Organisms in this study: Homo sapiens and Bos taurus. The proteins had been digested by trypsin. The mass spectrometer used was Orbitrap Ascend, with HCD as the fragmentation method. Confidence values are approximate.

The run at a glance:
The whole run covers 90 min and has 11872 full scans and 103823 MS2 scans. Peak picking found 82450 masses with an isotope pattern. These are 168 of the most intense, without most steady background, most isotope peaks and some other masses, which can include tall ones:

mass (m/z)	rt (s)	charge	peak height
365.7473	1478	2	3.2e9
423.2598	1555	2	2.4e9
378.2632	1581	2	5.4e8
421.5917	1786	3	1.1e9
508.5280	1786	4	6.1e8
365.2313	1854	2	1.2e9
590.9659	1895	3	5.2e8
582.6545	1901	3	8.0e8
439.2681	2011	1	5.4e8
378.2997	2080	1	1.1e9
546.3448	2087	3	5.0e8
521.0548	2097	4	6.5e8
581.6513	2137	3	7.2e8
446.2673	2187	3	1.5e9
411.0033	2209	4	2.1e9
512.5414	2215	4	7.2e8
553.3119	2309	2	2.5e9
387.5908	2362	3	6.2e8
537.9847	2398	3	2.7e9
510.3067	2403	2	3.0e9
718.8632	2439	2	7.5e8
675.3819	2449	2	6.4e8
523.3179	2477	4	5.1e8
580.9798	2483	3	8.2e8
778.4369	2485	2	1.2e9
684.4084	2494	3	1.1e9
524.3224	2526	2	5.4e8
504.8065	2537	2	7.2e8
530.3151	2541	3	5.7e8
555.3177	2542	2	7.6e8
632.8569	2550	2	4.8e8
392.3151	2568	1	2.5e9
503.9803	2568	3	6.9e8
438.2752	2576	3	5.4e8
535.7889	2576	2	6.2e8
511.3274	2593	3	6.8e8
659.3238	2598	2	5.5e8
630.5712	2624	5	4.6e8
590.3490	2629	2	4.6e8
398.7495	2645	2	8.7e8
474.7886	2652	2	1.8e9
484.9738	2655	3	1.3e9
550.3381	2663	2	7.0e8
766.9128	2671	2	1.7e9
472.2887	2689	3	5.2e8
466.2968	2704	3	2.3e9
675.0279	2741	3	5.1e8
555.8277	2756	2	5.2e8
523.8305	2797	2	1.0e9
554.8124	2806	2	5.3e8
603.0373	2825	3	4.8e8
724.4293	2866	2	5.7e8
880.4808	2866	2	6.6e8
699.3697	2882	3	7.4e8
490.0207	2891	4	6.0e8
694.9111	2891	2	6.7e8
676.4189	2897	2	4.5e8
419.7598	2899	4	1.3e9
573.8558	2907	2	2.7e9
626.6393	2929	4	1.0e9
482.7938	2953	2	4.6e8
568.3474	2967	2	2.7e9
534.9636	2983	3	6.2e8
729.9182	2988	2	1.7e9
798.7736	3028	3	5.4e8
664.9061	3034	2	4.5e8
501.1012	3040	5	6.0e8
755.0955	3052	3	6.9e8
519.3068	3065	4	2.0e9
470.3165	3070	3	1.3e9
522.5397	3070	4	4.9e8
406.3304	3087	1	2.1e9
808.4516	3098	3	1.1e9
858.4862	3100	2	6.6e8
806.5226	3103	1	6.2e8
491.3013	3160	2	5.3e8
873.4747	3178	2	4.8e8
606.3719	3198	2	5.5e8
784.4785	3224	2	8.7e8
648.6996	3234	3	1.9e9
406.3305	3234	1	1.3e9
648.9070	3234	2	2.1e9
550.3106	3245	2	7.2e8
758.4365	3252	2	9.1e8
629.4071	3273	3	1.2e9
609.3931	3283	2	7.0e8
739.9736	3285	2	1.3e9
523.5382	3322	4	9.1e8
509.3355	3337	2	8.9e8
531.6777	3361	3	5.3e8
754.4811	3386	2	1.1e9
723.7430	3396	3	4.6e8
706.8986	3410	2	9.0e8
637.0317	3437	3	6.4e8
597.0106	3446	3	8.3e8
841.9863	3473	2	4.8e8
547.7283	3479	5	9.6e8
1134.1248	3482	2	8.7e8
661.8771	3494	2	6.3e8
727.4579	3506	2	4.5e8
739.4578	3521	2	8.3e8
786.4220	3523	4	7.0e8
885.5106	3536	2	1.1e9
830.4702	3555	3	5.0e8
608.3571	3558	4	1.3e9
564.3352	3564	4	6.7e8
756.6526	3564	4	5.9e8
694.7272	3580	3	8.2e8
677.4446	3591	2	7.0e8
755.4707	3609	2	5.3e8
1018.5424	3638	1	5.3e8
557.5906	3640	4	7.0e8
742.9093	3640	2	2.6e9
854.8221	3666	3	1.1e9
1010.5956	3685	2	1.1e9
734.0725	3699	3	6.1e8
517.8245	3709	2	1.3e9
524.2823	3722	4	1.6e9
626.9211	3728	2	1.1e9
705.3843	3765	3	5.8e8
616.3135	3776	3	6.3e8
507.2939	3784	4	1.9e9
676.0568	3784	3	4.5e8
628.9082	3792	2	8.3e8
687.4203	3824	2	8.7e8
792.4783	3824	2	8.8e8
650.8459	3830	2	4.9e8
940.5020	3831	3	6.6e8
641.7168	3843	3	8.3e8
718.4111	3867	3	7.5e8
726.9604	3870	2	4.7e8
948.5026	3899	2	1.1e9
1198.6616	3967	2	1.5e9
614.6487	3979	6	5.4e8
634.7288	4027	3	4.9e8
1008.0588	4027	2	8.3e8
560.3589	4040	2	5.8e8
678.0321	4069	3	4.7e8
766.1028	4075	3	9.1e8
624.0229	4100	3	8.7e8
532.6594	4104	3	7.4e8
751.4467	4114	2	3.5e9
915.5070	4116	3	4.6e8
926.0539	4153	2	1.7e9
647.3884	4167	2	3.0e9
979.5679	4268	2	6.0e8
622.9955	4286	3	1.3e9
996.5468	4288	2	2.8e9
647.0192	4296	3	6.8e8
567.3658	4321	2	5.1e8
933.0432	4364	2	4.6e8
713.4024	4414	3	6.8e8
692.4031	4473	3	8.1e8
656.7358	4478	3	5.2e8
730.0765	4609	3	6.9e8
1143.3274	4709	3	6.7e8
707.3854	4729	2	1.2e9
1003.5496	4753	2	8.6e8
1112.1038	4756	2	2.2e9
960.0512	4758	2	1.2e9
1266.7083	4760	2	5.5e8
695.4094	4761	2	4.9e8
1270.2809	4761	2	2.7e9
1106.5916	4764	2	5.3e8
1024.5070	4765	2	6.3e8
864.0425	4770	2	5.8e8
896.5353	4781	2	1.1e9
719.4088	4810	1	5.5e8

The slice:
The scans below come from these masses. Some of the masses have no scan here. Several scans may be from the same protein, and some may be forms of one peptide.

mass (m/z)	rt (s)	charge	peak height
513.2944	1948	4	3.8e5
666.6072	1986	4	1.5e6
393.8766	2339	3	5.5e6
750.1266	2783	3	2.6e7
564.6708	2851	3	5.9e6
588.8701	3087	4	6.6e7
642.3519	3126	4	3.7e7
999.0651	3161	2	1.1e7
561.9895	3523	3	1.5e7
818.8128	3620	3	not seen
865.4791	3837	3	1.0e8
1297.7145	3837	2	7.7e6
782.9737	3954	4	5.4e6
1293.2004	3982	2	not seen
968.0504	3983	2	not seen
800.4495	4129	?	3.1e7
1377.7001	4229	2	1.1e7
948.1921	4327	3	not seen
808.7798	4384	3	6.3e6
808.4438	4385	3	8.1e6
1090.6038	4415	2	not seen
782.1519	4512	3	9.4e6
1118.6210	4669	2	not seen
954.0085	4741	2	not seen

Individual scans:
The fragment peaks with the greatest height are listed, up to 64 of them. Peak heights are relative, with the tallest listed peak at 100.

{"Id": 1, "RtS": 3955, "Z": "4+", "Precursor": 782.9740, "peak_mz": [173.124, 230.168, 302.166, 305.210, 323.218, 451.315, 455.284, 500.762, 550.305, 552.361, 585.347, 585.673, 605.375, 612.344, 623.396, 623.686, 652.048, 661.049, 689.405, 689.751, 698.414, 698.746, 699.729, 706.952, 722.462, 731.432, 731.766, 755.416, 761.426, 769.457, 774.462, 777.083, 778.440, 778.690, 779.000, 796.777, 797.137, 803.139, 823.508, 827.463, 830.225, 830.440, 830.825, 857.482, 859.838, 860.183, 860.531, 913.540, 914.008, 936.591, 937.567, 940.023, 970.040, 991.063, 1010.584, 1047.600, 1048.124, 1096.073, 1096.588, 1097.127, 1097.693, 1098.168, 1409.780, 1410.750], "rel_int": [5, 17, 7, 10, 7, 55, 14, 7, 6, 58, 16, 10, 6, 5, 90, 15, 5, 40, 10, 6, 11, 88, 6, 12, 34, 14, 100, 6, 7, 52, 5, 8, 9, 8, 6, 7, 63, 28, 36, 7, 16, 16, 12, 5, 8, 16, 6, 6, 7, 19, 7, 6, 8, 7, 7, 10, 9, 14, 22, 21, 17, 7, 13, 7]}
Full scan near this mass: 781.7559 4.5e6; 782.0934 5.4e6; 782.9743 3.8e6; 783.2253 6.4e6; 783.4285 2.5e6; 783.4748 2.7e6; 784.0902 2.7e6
Leading candidate: [TMTpro]-K[TMTpro]GDAK[TMTpro]PEDNLLVLTVATK[TMTpro] - 99%
What each peak is: b12³⁺ (731.77); y3 (623.40); b11³⁺ (698.75); y2 (552.36); y1 (451.32); b13³⁺ (769.46); b10³⁺ (661.05); y5 (823.51); y4 (722.46); b14³⁺ (803.14); b12²⁺ (1097.13); y6 (936.59); b8³⁺ (585.35); b3²⁺ (455.28); b5²⁺ (706.95); intact tag (305.21); b11²⁺ (1047.60); b16³⁺ (859.84); b10²⁺ (991.06); y3-H2O (605.38)

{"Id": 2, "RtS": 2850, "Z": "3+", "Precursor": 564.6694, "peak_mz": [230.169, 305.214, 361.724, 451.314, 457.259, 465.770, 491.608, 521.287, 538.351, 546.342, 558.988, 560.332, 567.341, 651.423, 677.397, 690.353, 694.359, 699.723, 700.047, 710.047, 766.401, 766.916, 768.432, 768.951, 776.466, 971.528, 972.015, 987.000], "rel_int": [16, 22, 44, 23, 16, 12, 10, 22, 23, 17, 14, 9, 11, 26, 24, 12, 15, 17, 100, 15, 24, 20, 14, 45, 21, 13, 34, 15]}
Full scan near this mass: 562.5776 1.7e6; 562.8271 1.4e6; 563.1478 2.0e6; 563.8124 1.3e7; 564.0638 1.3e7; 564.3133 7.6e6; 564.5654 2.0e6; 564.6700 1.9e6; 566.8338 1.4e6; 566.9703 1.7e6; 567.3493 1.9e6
Leading candidate: [TMTpro]-AAVMVHQLSK[TMTpro] - 99%
What each peak is: y3 (651.42); b4 (677.40); y2 (538.35); y1 (451.31); b7²⁺ (521.29); b5 (776.47); b3 (546.34); b6²⁺ (457.26); parent-NH3³⁺ (558.99)

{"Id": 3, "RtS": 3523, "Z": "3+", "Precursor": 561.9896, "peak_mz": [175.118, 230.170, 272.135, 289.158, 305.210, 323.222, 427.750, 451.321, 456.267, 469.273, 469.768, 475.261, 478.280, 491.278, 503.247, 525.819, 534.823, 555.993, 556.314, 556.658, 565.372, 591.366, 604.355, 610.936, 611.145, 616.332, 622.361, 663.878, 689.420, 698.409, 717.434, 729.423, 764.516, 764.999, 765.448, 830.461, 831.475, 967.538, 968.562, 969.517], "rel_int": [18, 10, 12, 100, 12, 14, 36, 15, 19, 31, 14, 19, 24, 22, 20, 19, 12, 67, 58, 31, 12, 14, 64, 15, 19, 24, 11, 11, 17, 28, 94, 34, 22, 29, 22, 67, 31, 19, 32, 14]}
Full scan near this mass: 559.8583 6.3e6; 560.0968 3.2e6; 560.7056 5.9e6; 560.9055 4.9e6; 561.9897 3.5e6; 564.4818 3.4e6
Leading candidate: [TMTpro]-EGIIHTLIVDNR - 99%
What each peak is: y2 (289.16); b4 (717.43); parent-H2O³⁺ (555.99); y7 (830.46); b3 (604.36); parent-NH3³⁺ (556.31); b5²⁺ (427.75); y6 (729.42); b6-H2O²⁺ (469.27); b10²⁺ (698.41); y5 (616.33); b6²⁺ (478.28); b2 (491.28); b7-H2O²⁺ (525.82); y8 (967.54); y8-H2O²⁺ (475.26); y1 (175.12); b10-H2O²⁺ (689.42); b8²⁺ (591.37); y2-NH3 (272.14); intact tag (305.21); b7²⁺ (534.82)

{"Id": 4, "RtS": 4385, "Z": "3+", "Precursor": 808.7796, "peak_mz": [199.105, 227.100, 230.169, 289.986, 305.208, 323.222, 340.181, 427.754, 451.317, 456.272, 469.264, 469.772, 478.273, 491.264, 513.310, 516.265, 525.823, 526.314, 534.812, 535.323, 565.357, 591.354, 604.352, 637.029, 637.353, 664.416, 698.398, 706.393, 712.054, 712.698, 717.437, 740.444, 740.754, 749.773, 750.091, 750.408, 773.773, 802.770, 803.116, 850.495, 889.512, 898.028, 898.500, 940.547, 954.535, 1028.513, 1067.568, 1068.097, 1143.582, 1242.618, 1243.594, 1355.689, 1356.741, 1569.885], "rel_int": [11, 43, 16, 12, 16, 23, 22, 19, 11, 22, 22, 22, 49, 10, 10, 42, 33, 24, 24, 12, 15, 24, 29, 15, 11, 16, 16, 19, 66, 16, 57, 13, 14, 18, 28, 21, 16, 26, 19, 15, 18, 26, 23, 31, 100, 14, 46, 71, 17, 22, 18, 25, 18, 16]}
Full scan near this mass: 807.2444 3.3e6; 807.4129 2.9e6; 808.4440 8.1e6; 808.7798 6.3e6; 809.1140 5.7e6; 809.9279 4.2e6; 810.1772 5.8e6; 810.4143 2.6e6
Leading candidate: [TMTpro]-EGIIHTLIVDNREIPEIAS at M+1 - 99%
What each peak is: b14²⁺ (954.54); b4 (717.44); b6²⁺ (478.27); b16²⁺ (1067.57); y5 (516.27); b7-H2O²⁺ (525.82); b3 (604.35); parent-NH3³⁺ (802.77); y12 (1355.69); b7²⁺ (534.81); b8²⁺ (591.35); y11 (1242.62); int. EIP (340.18); b6-H2O²⁺ (469.26); b5²⁺ (427.75); intact tag (305.21); b10²⁺ (698.40); y9 (1028.51); b2 (491.26)

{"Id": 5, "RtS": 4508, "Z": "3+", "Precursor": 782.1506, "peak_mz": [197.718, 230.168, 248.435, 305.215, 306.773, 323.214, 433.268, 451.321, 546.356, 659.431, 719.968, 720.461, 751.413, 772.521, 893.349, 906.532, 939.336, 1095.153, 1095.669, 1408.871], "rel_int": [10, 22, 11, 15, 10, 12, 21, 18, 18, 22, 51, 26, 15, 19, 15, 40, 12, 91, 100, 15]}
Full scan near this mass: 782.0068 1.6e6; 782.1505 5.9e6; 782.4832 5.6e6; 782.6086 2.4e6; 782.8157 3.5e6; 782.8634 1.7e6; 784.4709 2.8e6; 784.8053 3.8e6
Leading candidate: [TMTpro]-QLLLSFK[TMTpro]PVMQK[TMTpro] - 99%
What each peak is: b7²⁺ (719.97); y5 (906.53); b3 (659.43); b1 (433.27); b4 (772.52); b2 (546.36); y1 (451.32); intact tag (305.22)

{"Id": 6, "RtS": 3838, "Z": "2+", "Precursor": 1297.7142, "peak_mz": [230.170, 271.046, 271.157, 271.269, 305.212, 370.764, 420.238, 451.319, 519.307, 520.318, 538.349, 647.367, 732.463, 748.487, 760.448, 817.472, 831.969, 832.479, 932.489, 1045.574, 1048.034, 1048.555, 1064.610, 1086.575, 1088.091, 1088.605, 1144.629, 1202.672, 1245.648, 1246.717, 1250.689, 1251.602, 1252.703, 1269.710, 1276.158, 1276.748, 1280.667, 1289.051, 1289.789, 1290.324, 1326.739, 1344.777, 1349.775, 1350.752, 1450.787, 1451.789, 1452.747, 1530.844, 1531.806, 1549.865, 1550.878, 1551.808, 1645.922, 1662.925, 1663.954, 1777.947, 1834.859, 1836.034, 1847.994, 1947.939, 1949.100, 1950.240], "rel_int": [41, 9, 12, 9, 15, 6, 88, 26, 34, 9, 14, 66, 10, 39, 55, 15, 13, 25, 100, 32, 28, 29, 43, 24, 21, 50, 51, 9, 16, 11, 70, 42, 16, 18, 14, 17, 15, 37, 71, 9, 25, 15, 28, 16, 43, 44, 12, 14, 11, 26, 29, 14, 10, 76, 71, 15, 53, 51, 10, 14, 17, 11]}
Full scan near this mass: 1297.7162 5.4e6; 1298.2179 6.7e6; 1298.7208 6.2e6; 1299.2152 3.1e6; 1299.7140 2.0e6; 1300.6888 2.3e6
Leading candidate: [TMTpro]-DVQIGDIVTVGEC[Carbamidomethyl]RPLSK[TMTpro] - 99%
What each peak is: b6 (932.49); b1 (420.24); y12 (1662.93); y8 (1250.69); b3 (647.37); b4 (760.45); y10 isotope (1451.79); y6 (1064.61); y10 (1450.79); y4 (748.49); b2 (519.31); b7 (1045.57); y11 isotope (1550.88); y9 (1349.78); y11 (1549.87); y1 (451.32); b10-H2O (1326.74); y17²⁺ (1088.09); b10 (1344.78); intact tag (305.21); y13 (1777.95); b5 (817.47); y2 (538.35); b12 (1530.84); y12²⁺ (831.97); y12-NH3 (1645.92)

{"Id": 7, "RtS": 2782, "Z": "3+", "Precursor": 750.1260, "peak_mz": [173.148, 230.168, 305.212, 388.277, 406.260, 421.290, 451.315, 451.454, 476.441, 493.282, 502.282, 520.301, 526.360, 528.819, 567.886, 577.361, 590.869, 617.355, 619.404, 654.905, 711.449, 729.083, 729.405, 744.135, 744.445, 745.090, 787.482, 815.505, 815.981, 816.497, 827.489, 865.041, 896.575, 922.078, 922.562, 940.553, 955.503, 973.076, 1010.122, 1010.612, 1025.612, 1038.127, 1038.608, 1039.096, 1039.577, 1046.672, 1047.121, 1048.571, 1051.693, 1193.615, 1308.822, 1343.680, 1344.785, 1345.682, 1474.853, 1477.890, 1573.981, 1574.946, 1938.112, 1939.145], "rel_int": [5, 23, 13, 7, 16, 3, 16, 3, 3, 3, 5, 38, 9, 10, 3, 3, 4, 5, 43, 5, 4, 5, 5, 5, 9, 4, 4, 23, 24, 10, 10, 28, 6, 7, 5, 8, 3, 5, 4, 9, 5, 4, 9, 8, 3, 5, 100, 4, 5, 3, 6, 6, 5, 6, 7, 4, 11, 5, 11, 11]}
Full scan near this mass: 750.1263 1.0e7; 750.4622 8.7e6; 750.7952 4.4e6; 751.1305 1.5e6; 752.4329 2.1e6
Leading candidate: [TMTpro]-TNPPLIQEK[TMTpro]PAK[TMTpro] - 99%
What each peak is: y3 (619.40); b2 (520.30); y10²⁺ (865.04); b1 (406.26); y1 (451.32); intact tag (305.21); b5 (827.49); parent-NH3³⁺ (744.45); y4²⁺ (526.36); y6 (1308.82); b3 (617.36); y6²⁺ (654.91); b6-H2O (922.56); y4 (1051.69); parent-H2O³⁺ (744.14); y7²⁺ (711.45); y5²⁺ (590.87)

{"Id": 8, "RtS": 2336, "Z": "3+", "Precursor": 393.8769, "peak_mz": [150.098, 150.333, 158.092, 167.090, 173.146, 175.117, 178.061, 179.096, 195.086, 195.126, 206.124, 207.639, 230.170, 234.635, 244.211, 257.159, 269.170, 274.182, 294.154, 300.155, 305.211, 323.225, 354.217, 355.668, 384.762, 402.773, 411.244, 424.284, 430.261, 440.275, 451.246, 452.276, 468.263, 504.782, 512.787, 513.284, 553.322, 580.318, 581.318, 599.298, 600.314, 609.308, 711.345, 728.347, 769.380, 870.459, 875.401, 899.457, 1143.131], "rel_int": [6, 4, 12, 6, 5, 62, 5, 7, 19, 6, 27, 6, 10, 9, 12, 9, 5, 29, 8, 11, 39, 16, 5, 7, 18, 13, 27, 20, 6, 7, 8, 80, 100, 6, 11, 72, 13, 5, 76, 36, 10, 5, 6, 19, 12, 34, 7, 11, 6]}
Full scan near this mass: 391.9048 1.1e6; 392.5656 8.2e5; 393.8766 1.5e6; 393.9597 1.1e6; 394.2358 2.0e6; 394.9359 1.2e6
Leading candidate: [TMTpro]-FEMGHVR - 99%
What each peak is: y4 (468.26); b1 (452.28); b2 (581.32); y1 (175.12); intact tag (305.21); y5 (599.30); y2 (274.18); y3²⁺ (206.12); y3 (411.24); a1 (424.28); y6 (728.35); int. GH (195.09); a2 (553.32); b4 (769.38); y1-NH3 (158.09); y5²⁺ (300.16); y4²⁺ (234.64); y2-NH3 (257.16); int. GHV (294.15); y6-H2O²⁺ (355.67); int. GH-CO (167.09)

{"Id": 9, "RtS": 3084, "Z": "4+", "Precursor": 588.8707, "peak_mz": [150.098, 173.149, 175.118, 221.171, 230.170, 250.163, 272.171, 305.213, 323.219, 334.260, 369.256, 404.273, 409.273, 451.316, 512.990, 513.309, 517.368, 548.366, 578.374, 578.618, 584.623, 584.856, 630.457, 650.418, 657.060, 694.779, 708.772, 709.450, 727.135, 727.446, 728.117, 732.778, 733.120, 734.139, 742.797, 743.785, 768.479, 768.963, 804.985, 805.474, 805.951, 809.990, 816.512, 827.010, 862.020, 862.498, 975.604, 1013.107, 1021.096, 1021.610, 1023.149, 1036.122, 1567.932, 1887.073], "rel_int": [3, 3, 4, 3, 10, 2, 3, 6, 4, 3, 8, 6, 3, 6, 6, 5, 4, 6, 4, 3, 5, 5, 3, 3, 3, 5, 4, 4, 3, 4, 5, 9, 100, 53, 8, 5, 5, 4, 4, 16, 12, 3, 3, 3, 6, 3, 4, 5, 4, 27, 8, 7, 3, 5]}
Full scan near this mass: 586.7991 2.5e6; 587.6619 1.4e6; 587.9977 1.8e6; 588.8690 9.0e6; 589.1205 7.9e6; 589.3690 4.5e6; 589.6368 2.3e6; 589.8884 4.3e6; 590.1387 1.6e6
Leading candidate: [TMTpro]-VLLGETGK[TMTpro]EK[TMTpro]LPR - 90%
What each peak is: intact tag (305.21); y8³⁺ (512.99); y10²⁺ (862.02); b9²⁺ (768.48); parent-NH3⁴⁺ (584.62); y7-H2O²⁺ (709.45); b2 (517.37); b10-H2O²⁺ (975.60); y1 (175.12); b5 (816.51); b3 (630.46); y12³⁺ (650.42); y2 (272.17)

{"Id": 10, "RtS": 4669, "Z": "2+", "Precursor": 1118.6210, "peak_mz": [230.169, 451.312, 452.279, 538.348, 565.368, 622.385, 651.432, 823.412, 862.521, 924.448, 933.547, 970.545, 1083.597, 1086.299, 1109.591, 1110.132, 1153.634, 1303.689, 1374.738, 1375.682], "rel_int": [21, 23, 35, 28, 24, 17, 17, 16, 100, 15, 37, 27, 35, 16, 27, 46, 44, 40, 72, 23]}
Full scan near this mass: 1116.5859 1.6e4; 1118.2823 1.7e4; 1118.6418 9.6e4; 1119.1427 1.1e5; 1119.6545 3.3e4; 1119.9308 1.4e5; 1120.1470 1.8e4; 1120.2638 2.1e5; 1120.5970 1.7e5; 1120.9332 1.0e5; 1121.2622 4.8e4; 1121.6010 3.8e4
Leading candidate: [TMTpro]-FLGSGGFIGYAPNLSK[TMTpro] - 99%
What each peak is: y5 (862.52); b11 (1374.74); parent-NH3²⁺ (1110.13); y8 (1153.63); b10 (1303.69); y6 (933.55); b1 (452.28); b8 (1083.60); y2 (538.35); b7 (970.55); b2 (565.37); y1 (451.31); y3 (651.43); b3 (622.39)

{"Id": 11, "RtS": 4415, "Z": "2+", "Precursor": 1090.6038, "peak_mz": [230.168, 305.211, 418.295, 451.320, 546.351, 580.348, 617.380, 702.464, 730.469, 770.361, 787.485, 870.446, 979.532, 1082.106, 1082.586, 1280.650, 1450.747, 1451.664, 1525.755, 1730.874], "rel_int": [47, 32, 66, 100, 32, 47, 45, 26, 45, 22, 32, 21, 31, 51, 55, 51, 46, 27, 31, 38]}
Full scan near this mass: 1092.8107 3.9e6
Leading candidate: [TMTpro]-IQALGLGEDWNVEK[TMTpro] - 90%
What each peak is: y1 (451.32); b1 (418.30); y8 (1280.65); parent-NH3²⁺ (1082.11); y2 (580.35); y10 (1450.75); b3 (617.38); b4 (730.47); b2 (546.35); b5 (787.49); intact tag (305.21); y5 (979.53)

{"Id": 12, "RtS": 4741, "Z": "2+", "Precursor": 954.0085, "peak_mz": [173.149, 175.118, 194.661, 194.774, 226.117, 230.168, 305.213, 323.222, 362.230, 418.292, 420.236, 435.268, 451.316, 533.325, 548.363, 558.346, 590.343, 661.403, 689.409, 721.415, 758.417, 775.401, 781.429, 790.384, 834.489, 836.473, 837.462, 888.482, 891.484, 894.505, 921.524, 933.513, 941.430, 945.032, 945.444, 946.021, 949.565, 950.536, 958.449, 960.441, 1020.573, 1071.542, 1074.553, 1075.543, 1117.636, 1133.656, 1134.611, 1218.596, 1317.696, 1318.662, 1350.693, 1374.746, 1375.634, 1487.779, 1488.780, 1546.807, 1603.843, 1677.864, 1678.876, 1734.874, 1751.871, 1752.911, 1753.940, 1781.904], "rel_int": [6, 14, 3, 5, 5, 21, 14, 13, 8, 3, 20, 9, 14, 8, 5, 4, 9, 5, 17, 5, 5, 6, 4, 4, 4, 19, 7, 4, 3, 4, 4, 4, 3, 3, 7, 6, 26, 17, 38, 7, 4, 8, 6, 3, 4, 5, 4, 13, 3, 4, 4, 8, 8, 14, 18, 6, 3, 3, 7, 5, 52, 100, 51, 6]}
Leading candidate: [TMTpro]-DLGVFIPAPMAQGMR - 99%
What each peak is: y9 (958.45); b6 (949.57); b1 (420.24); b5 (836.47); y14 isotope (1488.78); b4 (689.41); y14 (1487.78); y1 (175.12); intact tag (305.21); y11 (1218.60); b3 (590.34); b2 (533.33); y10 (1071.54); y7 (790.38); b8 (1117.64); y12 (1317.70); y9-NH3 (941.43)

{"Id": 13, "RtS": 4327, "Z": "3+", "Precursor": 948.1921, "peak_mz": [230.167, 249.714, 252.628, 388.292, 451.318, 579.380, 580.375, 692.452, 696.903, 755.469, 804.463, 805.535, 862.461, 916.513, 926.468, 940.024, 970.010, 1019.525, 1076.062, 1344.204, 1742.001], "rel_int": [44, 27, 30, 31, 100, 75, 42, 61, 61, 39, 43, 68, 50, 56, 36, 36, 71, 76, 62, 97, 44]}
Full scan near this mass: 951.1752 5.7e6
Leading candidate: [TMTpro]-DRFIQLLSDQSDQ[Deamidated]SVLIQK[TMTpro] - 50%; else [TMTpro]-DRFIQLLSDQ[Deamidated]SDQSVLIQK[TMTpro] - 35%; else none of these - 15%
The site of the modification is ambiguous.
What each peak is, assuming the first: y1 (451.32); b15²⁺ (1019.53); y2 (579.38); y4 (805.54); b16²⁺ (1076.06); b9²⁺ (696.90); y3 (692.45); y14²⁺ (940.02); b13²⁺ (926.47)

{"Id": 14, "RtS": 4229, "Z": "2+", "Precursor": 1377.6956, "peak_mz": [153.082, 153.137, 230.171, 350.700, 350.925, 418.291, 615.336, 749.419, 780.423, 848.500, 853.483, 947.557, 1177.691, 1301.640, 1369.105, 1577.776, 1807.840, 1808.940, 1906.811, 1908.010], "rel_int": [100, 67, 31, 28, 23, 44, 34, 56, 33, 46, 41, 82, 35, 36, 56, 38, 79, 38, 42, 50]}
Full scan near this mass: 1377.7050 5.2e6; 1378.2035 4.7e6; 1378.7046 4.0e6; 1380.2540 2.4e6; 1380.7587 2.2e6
Leading candidate: [TMTpro]-LTETVVTEYLNSGNANEAVNGVR - 60%; else none of these - 40%
What each peak is: b6 (947.56); y17 (1807.84); b4 (749.42); b5 (848.50); b1 (418.29); b14-NH3 (1808.94); y15 (1577.78); y13 (1301.64)

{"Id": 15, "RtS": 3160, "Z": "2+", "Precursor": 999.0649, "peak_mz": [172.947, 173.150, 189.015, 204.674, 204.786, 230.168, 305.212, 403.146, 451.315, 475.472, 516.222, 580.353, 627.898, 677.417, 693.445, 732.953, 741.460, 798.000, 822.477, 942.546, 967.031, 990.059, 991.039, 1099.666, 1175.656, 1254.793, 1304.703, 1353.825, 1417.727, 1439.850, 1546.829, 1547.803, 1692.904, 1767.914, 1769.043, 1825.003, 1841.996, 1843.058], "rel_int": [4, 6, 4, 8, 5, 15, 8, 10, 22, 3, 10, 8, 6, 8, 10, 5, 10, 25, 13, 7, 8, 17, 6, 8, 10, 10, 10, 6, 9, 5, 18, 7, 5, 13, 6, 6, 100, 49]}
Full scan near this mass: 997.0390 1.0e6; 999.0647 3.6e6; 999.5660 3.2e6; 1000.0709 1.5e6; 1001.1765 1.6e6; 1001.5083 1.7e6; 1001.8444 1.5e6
Leading candidate: [Acetyl]-ASSDIQVK[TMTpro]ELEK[TMTpro] - 99%
What each peak is: y8²⁺ (798.00); y1 (451.32); b11 (1546.83); parent-H2O²⁺ (990.06); y4 (822.48); y7²⁺ (741.46); b4 (403.15); y5 (1254.79); y3 (693.45); b8 (1175.66); b9 (1304.70); b5 (516.22); y2 (580.35); intact tag (305.21); y11²⁺ (942.55); y7-NH3²⁺ (732.95)

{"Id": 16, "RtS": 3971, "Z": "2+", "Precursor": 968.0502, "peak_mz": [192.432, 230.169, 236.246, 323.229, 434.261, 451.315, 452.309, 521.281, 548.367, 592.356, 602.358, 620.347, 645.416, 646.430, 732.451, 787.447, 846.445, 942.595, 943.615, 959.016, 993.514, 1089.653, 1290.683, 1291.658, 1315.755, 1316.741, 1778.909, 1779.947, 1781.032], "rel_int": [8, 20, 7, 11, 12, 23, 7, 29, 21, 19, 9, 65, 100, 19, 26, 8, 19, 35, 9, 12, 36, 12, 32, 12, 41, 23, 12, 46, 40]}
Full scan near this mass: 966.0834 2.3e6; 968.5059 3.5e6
Leading candidate: [TMTpro]-ESVPEFPLSPPK[TMTpro] - 99%
What each peak is: y3 (645.42); b3 (620.35); y9 (1315.76); b6 (993.51); y6 (942.60); b9 (1290.68); b2 (521.28); y4 (732.45); y1 (451.32); y2 (548.37); b5 (846.45); a3 (592.36); y7 (1089.65); b1 (434.26)

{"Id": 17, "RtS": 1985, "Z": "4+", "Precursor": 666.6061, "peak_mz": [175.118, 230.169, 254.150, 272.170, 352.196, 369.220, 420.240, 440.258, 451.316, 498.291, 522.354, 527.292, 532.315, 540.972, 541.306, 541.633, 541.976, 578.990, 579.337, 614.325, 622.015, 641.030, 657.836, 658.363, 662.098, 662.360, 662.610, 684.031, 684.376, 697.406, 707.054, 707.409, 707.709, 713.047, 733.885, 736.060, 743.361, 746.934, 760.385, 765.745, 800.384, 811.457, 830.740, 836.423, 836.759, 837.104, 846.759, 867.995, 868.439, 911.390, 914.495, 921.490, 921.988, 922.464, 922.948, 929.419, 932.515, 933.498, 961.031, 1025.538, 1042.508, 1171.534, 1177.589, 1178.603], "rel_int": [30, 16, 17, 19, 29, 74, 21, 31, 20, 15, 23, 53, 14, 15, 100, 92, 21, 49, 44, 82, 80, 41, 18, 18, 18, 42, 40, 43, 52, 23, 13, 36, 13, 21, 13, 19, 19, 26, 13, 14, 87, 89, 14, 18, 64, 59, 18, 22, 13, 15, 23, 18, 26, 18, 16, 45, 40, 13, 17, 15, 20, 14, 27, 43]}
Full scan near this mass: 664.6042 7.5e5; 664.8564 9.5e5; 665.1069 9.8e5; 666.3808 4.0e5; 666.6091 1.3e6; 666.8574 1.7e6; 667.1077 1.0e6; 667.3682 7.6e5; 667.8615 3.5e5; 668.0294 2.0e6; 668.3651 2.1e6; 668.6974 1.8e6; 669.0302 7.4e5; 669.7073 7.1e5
Leading candidate: [TMTpro]-K[TMTpro]RDQEQVELEGESSAPPR - 99%
What each peak is: b8³⁺ (541.31); b8²⁺ (811.46); y8 (800.38); y6 (614.33); b10³⁺ (622.02); y3 (369.22); y5 (527.29); b9³⁺ (578.99); y9 (929.42); b12³⁺ (684.03); parent-NH3⁴⁺ (662.36); b11³⁺ (641.03); parent-NH3⁴⁺ isotope (662.61); b10²⁺ (932.52); y4 (440.26); y1 (175.12); y3-NH3 (352.20); b7²⁺ (746.93); b6²⁺ (697.41); b9²⁺ (868.00); b13³⁺ (713.05); y10 (1042.51); y2 (272.17); y7 (743.36); parent-H2O⁴⁺ (662.10); b11²⁺ (961.03); b12²⁺ (1025.54); b7³⁺ (498.29); y11 (1171.53); b15³⁺ (765.75)

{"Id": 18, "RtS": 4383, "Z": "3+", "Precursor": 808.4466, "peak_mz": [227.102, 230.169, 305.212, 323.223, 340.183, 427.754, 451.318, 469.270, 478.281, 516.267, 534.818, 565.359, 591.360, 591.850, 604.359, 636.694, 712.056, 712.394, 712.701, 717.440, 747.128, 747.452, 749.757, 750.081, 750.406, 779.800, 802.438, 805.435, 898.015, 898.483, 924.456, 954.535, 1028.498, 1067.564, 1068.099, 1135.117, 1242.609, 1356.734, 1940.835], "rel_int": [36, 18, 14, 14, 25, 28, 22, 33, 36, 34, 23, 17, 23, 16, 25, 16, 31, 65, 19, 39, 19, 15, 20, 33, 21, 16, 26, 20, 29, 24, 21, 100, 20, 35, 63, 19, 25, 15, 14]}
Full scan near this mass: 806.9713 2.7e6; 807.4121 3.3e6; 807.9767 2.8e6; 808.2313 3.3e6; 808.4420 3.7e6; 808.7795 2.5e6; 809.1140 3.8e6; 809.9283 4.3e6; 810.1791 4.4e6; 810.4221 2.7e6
Compared with scan 3, the neutral mass is about 739.37 Da heavier. Recurring here: that scan's b3, b4, b5²⁺, b6²⁺, b7²⁺ and b8²⁺.
Leading candidate: [TMTpro]-EGIIHTLIVDNREIPEIAS - 90%
What each peak is: b14²⁺ (954.54); b4 (717.44); b6²⁺ (478.28); y5 (516.27); b6-H2O²⁺ (469.27); b13²⁺ (898.02); b5²⁺ (427.75); parent-H2O³⁺ (802.44); y11 (1242.61); int. EIP (340.18); b3 (604.36); b8²⁺ (591.36); b7²⁺ (534.82); intact tag (305.21)

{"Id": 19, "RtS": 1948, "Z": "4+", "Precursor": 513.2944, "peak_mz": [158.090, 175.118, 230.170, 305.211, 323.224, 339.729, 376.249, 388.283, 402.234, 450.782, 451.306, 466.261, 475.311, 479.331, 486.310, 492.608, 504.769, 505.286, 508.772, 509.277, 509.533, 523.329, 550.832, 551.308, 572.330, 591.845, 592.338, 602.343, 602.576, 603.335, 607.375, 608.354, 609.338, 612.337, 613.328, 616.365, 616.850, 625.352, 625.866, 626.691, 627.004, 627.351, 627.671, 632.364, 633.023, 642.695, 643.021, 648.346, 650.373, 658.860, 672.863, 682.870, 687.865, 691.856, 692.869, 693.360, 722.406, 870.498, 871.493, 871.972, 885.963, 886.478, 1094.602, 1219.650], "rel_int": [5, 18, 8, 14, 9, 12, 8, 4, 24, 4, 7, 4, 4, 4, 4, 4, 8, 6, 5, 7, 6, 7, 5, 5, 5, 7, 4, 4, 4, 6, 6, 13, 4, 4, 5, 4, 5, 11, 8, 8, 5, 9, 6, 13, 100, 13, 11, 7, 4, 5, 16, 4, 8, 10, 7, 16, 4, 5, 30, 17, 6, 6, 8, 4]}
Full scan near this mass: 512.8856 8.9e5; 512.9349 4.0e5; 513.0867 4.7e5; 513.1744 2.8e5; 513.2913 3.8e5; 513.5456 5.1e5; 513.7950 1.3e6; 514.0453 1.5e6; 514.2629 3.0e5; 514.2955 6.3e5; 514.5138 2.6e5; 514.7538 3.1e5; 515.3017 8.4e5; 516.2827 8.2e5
Leading candidate: no reliable match

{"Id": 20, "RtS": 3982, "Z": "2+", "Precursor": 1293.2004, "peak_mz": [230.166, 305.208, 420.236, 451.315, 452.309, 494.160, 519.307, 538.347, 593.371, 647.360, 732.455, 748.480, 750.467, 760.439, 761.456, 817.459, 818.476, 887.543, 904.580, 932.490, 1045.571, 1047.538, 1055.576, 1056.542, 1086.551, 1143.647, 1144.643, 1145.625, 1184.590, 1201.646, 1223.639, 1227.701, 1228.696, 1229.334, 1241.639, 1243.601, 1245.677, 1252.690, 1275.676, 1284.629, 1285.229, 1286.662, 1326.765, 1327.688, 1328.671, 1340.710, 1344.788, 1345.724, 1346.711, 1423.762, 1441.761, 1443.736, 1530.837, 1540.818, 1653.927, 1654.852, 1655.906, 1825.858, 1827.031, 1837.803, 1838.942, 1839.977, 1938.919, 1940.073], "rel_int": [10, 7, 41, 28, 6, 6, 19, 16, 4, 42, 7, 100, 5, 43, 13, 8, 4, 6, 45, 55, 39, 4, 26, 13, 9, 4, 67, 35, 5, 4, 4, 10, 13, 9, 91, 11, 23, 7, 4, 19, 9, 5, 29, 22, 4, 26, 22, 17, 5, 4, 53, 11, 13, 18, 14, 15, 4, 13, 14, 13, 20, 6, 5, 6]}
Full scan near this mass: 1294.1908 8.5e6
Relative to scan 6, the neutral mass is about 9.03 Da lighter. Recurring here: that scan's b5, b6, b7, b10, b12, y1, y2 and y4. Shifted by that mass: scan 6's y6 to 1055.58, y8 to 1241.64, y10 to 1441.76, y11 to 1540.82, y12 to 1653.93.
Leading candidate: [TMTpro]-DVQIGDIVTVGEC[Trioxidation]RPLSK[TMTpro] - 90%
What each peak is: y4 (748.48); y8 (1241.64); b8 (1144.64); b6 (932.49); y10 (1441.76); y5 (904.58); b4 (760.44); b3 (647.36); b1 (420.24); b7 (1045.57); b10-H2O (1326.77); y1 (451.32); y6 (1055.58); y9 (1340.71); b9 (1245.68); b10 (1344.79); b2 (519.31); y11 (1540.82); y2 (538.35); y12 (1653.93); b9-H2O isotope (1228.70); b12 (1530.84); b9-H2O (1227.70); b5 (817.46); a4 (732.46); y5-NH3 (887.54); int. GEC[Trioxidation]R (494.16); y10-H2O (1423.76); y8-H2O (1223.64)

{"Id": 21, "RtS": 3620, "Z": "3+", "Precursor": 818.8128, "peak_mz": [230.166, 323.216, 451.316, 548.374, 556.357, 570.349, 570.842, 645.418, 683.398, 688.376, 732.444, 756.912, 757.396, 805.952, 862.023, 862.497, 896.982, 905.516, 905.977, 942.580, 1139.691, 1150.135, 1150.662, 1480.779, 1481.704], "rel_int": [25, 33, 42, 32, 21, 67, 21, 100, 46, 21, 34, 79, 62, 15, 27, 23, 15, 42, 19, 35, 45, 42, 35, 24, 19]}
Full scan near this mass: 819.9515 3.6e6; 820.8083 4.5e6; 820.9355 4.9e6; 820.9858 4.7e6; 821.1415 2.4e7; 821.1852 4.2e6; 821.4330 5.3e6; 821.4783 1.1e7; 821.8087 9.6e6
Compared with scan 16, the neutral mass is about 519.33 Da heavier. Recurring here: that scan's y1, y2, y3, y4 and y6. Moved by the same mass: that scan's b3 to 1139.69 (b5 here).
Leading candidate: [TMTpro]-SK[TMTpro]ESVPEFPLSPPK[TMTpro] - 99%
What each peak is: y3 (645.42); b5²⁺ (570.35); b7²⁺ (683.40); b5 (1139.69); b11²⁺ (905.52); y1 (451.32); y6 (942.58); y4 (732.44); y3²⁺ (323.22); y2 (548.37)

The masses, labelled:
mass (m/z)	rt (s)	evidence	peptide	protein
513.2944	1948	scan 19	not assigned	-
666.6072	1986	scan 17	[TMTpro]-K[TMTpro]RDQEQVELEGESSAPPR	DDA1
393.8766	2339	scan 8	[TMTpro]-FEMGHVR	PLOD1
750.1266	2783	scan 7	[TMTpro]-TNPPLIQEK[TMTpro]PAK[TMTpro]	EIF4G2
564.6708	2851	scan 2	[TMTpro]-AAVMVHQLSK[TMTpro]	CTNNB1
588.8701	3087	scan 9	[TMTpro]-VLLGETGK[TMTpro]EK[TMTpro]LPR	RPS11
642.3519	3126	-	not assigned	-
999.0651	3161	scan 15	[Acetyl]-ASSDIQVK[TMTpro]ELEK[TMTpro]	STMN1
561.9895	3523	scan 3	[TMTpro]-EGIIHTLIVDNR	FAIM
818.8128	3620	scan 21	[TMTpro]-SK[TMTpro]ESVPEFPLSPPK[TMTpro]	STMN1
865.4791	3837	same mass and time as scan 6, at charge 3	[TMTpro]-DVQIGDIVTVGEC[Carbamidomethyl]RPLSK[TMTpro]	RPS11
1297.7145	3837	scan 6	[TMTpro]-DVQIGDIVTVGEC[Carbamidomethyl]RPLSK[TMTpro]	RPS11
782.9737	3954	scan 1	[TMTpro]-K[TMTpro]GDAK[TMTpro]PEDNLLVLTVATK[TMTpro]	PLOD1
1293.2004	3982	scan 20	[TMTpro]-DVQIGDIVTVGEC[Trioxidation]RPLSK[TMTpro]	RPS11
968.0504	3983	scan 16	[TMTpro]-ESVPEFPLSPPK[TMTpro]	STMN1
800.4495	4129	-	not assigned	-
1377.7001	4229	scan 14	[TMTpro]-LTETVVTEYLNSGNANEAVNGVR (uncertain)	EIF4G2, if the peptide is right
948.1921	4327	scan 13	[TMTpro]-DRFIQLLSDQSDQ[Deamidated]SVLIQK[TMTpro] (site uncertain)	IPO7
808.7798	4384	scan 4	[TMTpro]-EGIIHTLIVDNREIPEIAS at M+1	FAIM
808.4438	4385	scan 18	[TMTpro]-EGIIHTLIVDNREIPEIAS	FAIM
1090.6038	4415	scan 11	[TMTpro]-IQALGLGEDWNVEK[TMTpro]	PLOD1
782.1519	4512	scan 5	[TMTpro]-QLLLSFK[TMTpro]PVMQK[TMTpro]	EIF4G2
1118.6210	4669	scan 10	[TMTpro]-FLGSGGFIGYAPNLSK[TMTpro]	PLOD1
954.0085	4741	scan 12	[TMTpro]-DLGVFIPAPMAQGMR	EIF4G2

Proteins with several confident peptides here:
- Scans 1, 8, 10 and 11: 4 peptides of Procollagen-lysine,2-oxoglutarate 5-dioxygenase 1 (PLOD1, Q02809). These scans cover residues 19-36, 55-68, 151-166 and 221-227 of its 727 residues.
- Scans 3, 4 and 18: 2 peptides of Fas apoptotic inhibitory molecule 1 (FAIM, Q9NVQ4). These scans cover residues 161-179 of its 179 residues.
- Scans 5, 7 and 12: 3 peptides of Eukaryotic translation initiation factor 4 gamma 2 (EIF4G2, P78344). These scans cover residues 333-347, 521-532 and 807-818 of its 907 residues. Scan 14 may belong here too.
- Scans 6, 9 and 20: 2 peptides of Small ribosomal subunit protein uS17 (RPS11, P62280). These scans cover residues 23-35 and 119-136 of its 158 residues.
- Scans 15, 16 and 21: 3 peptides of Stathmin (STMN1, P16949). These scans cover residues 2-13 and 28-41 of its 149 residues.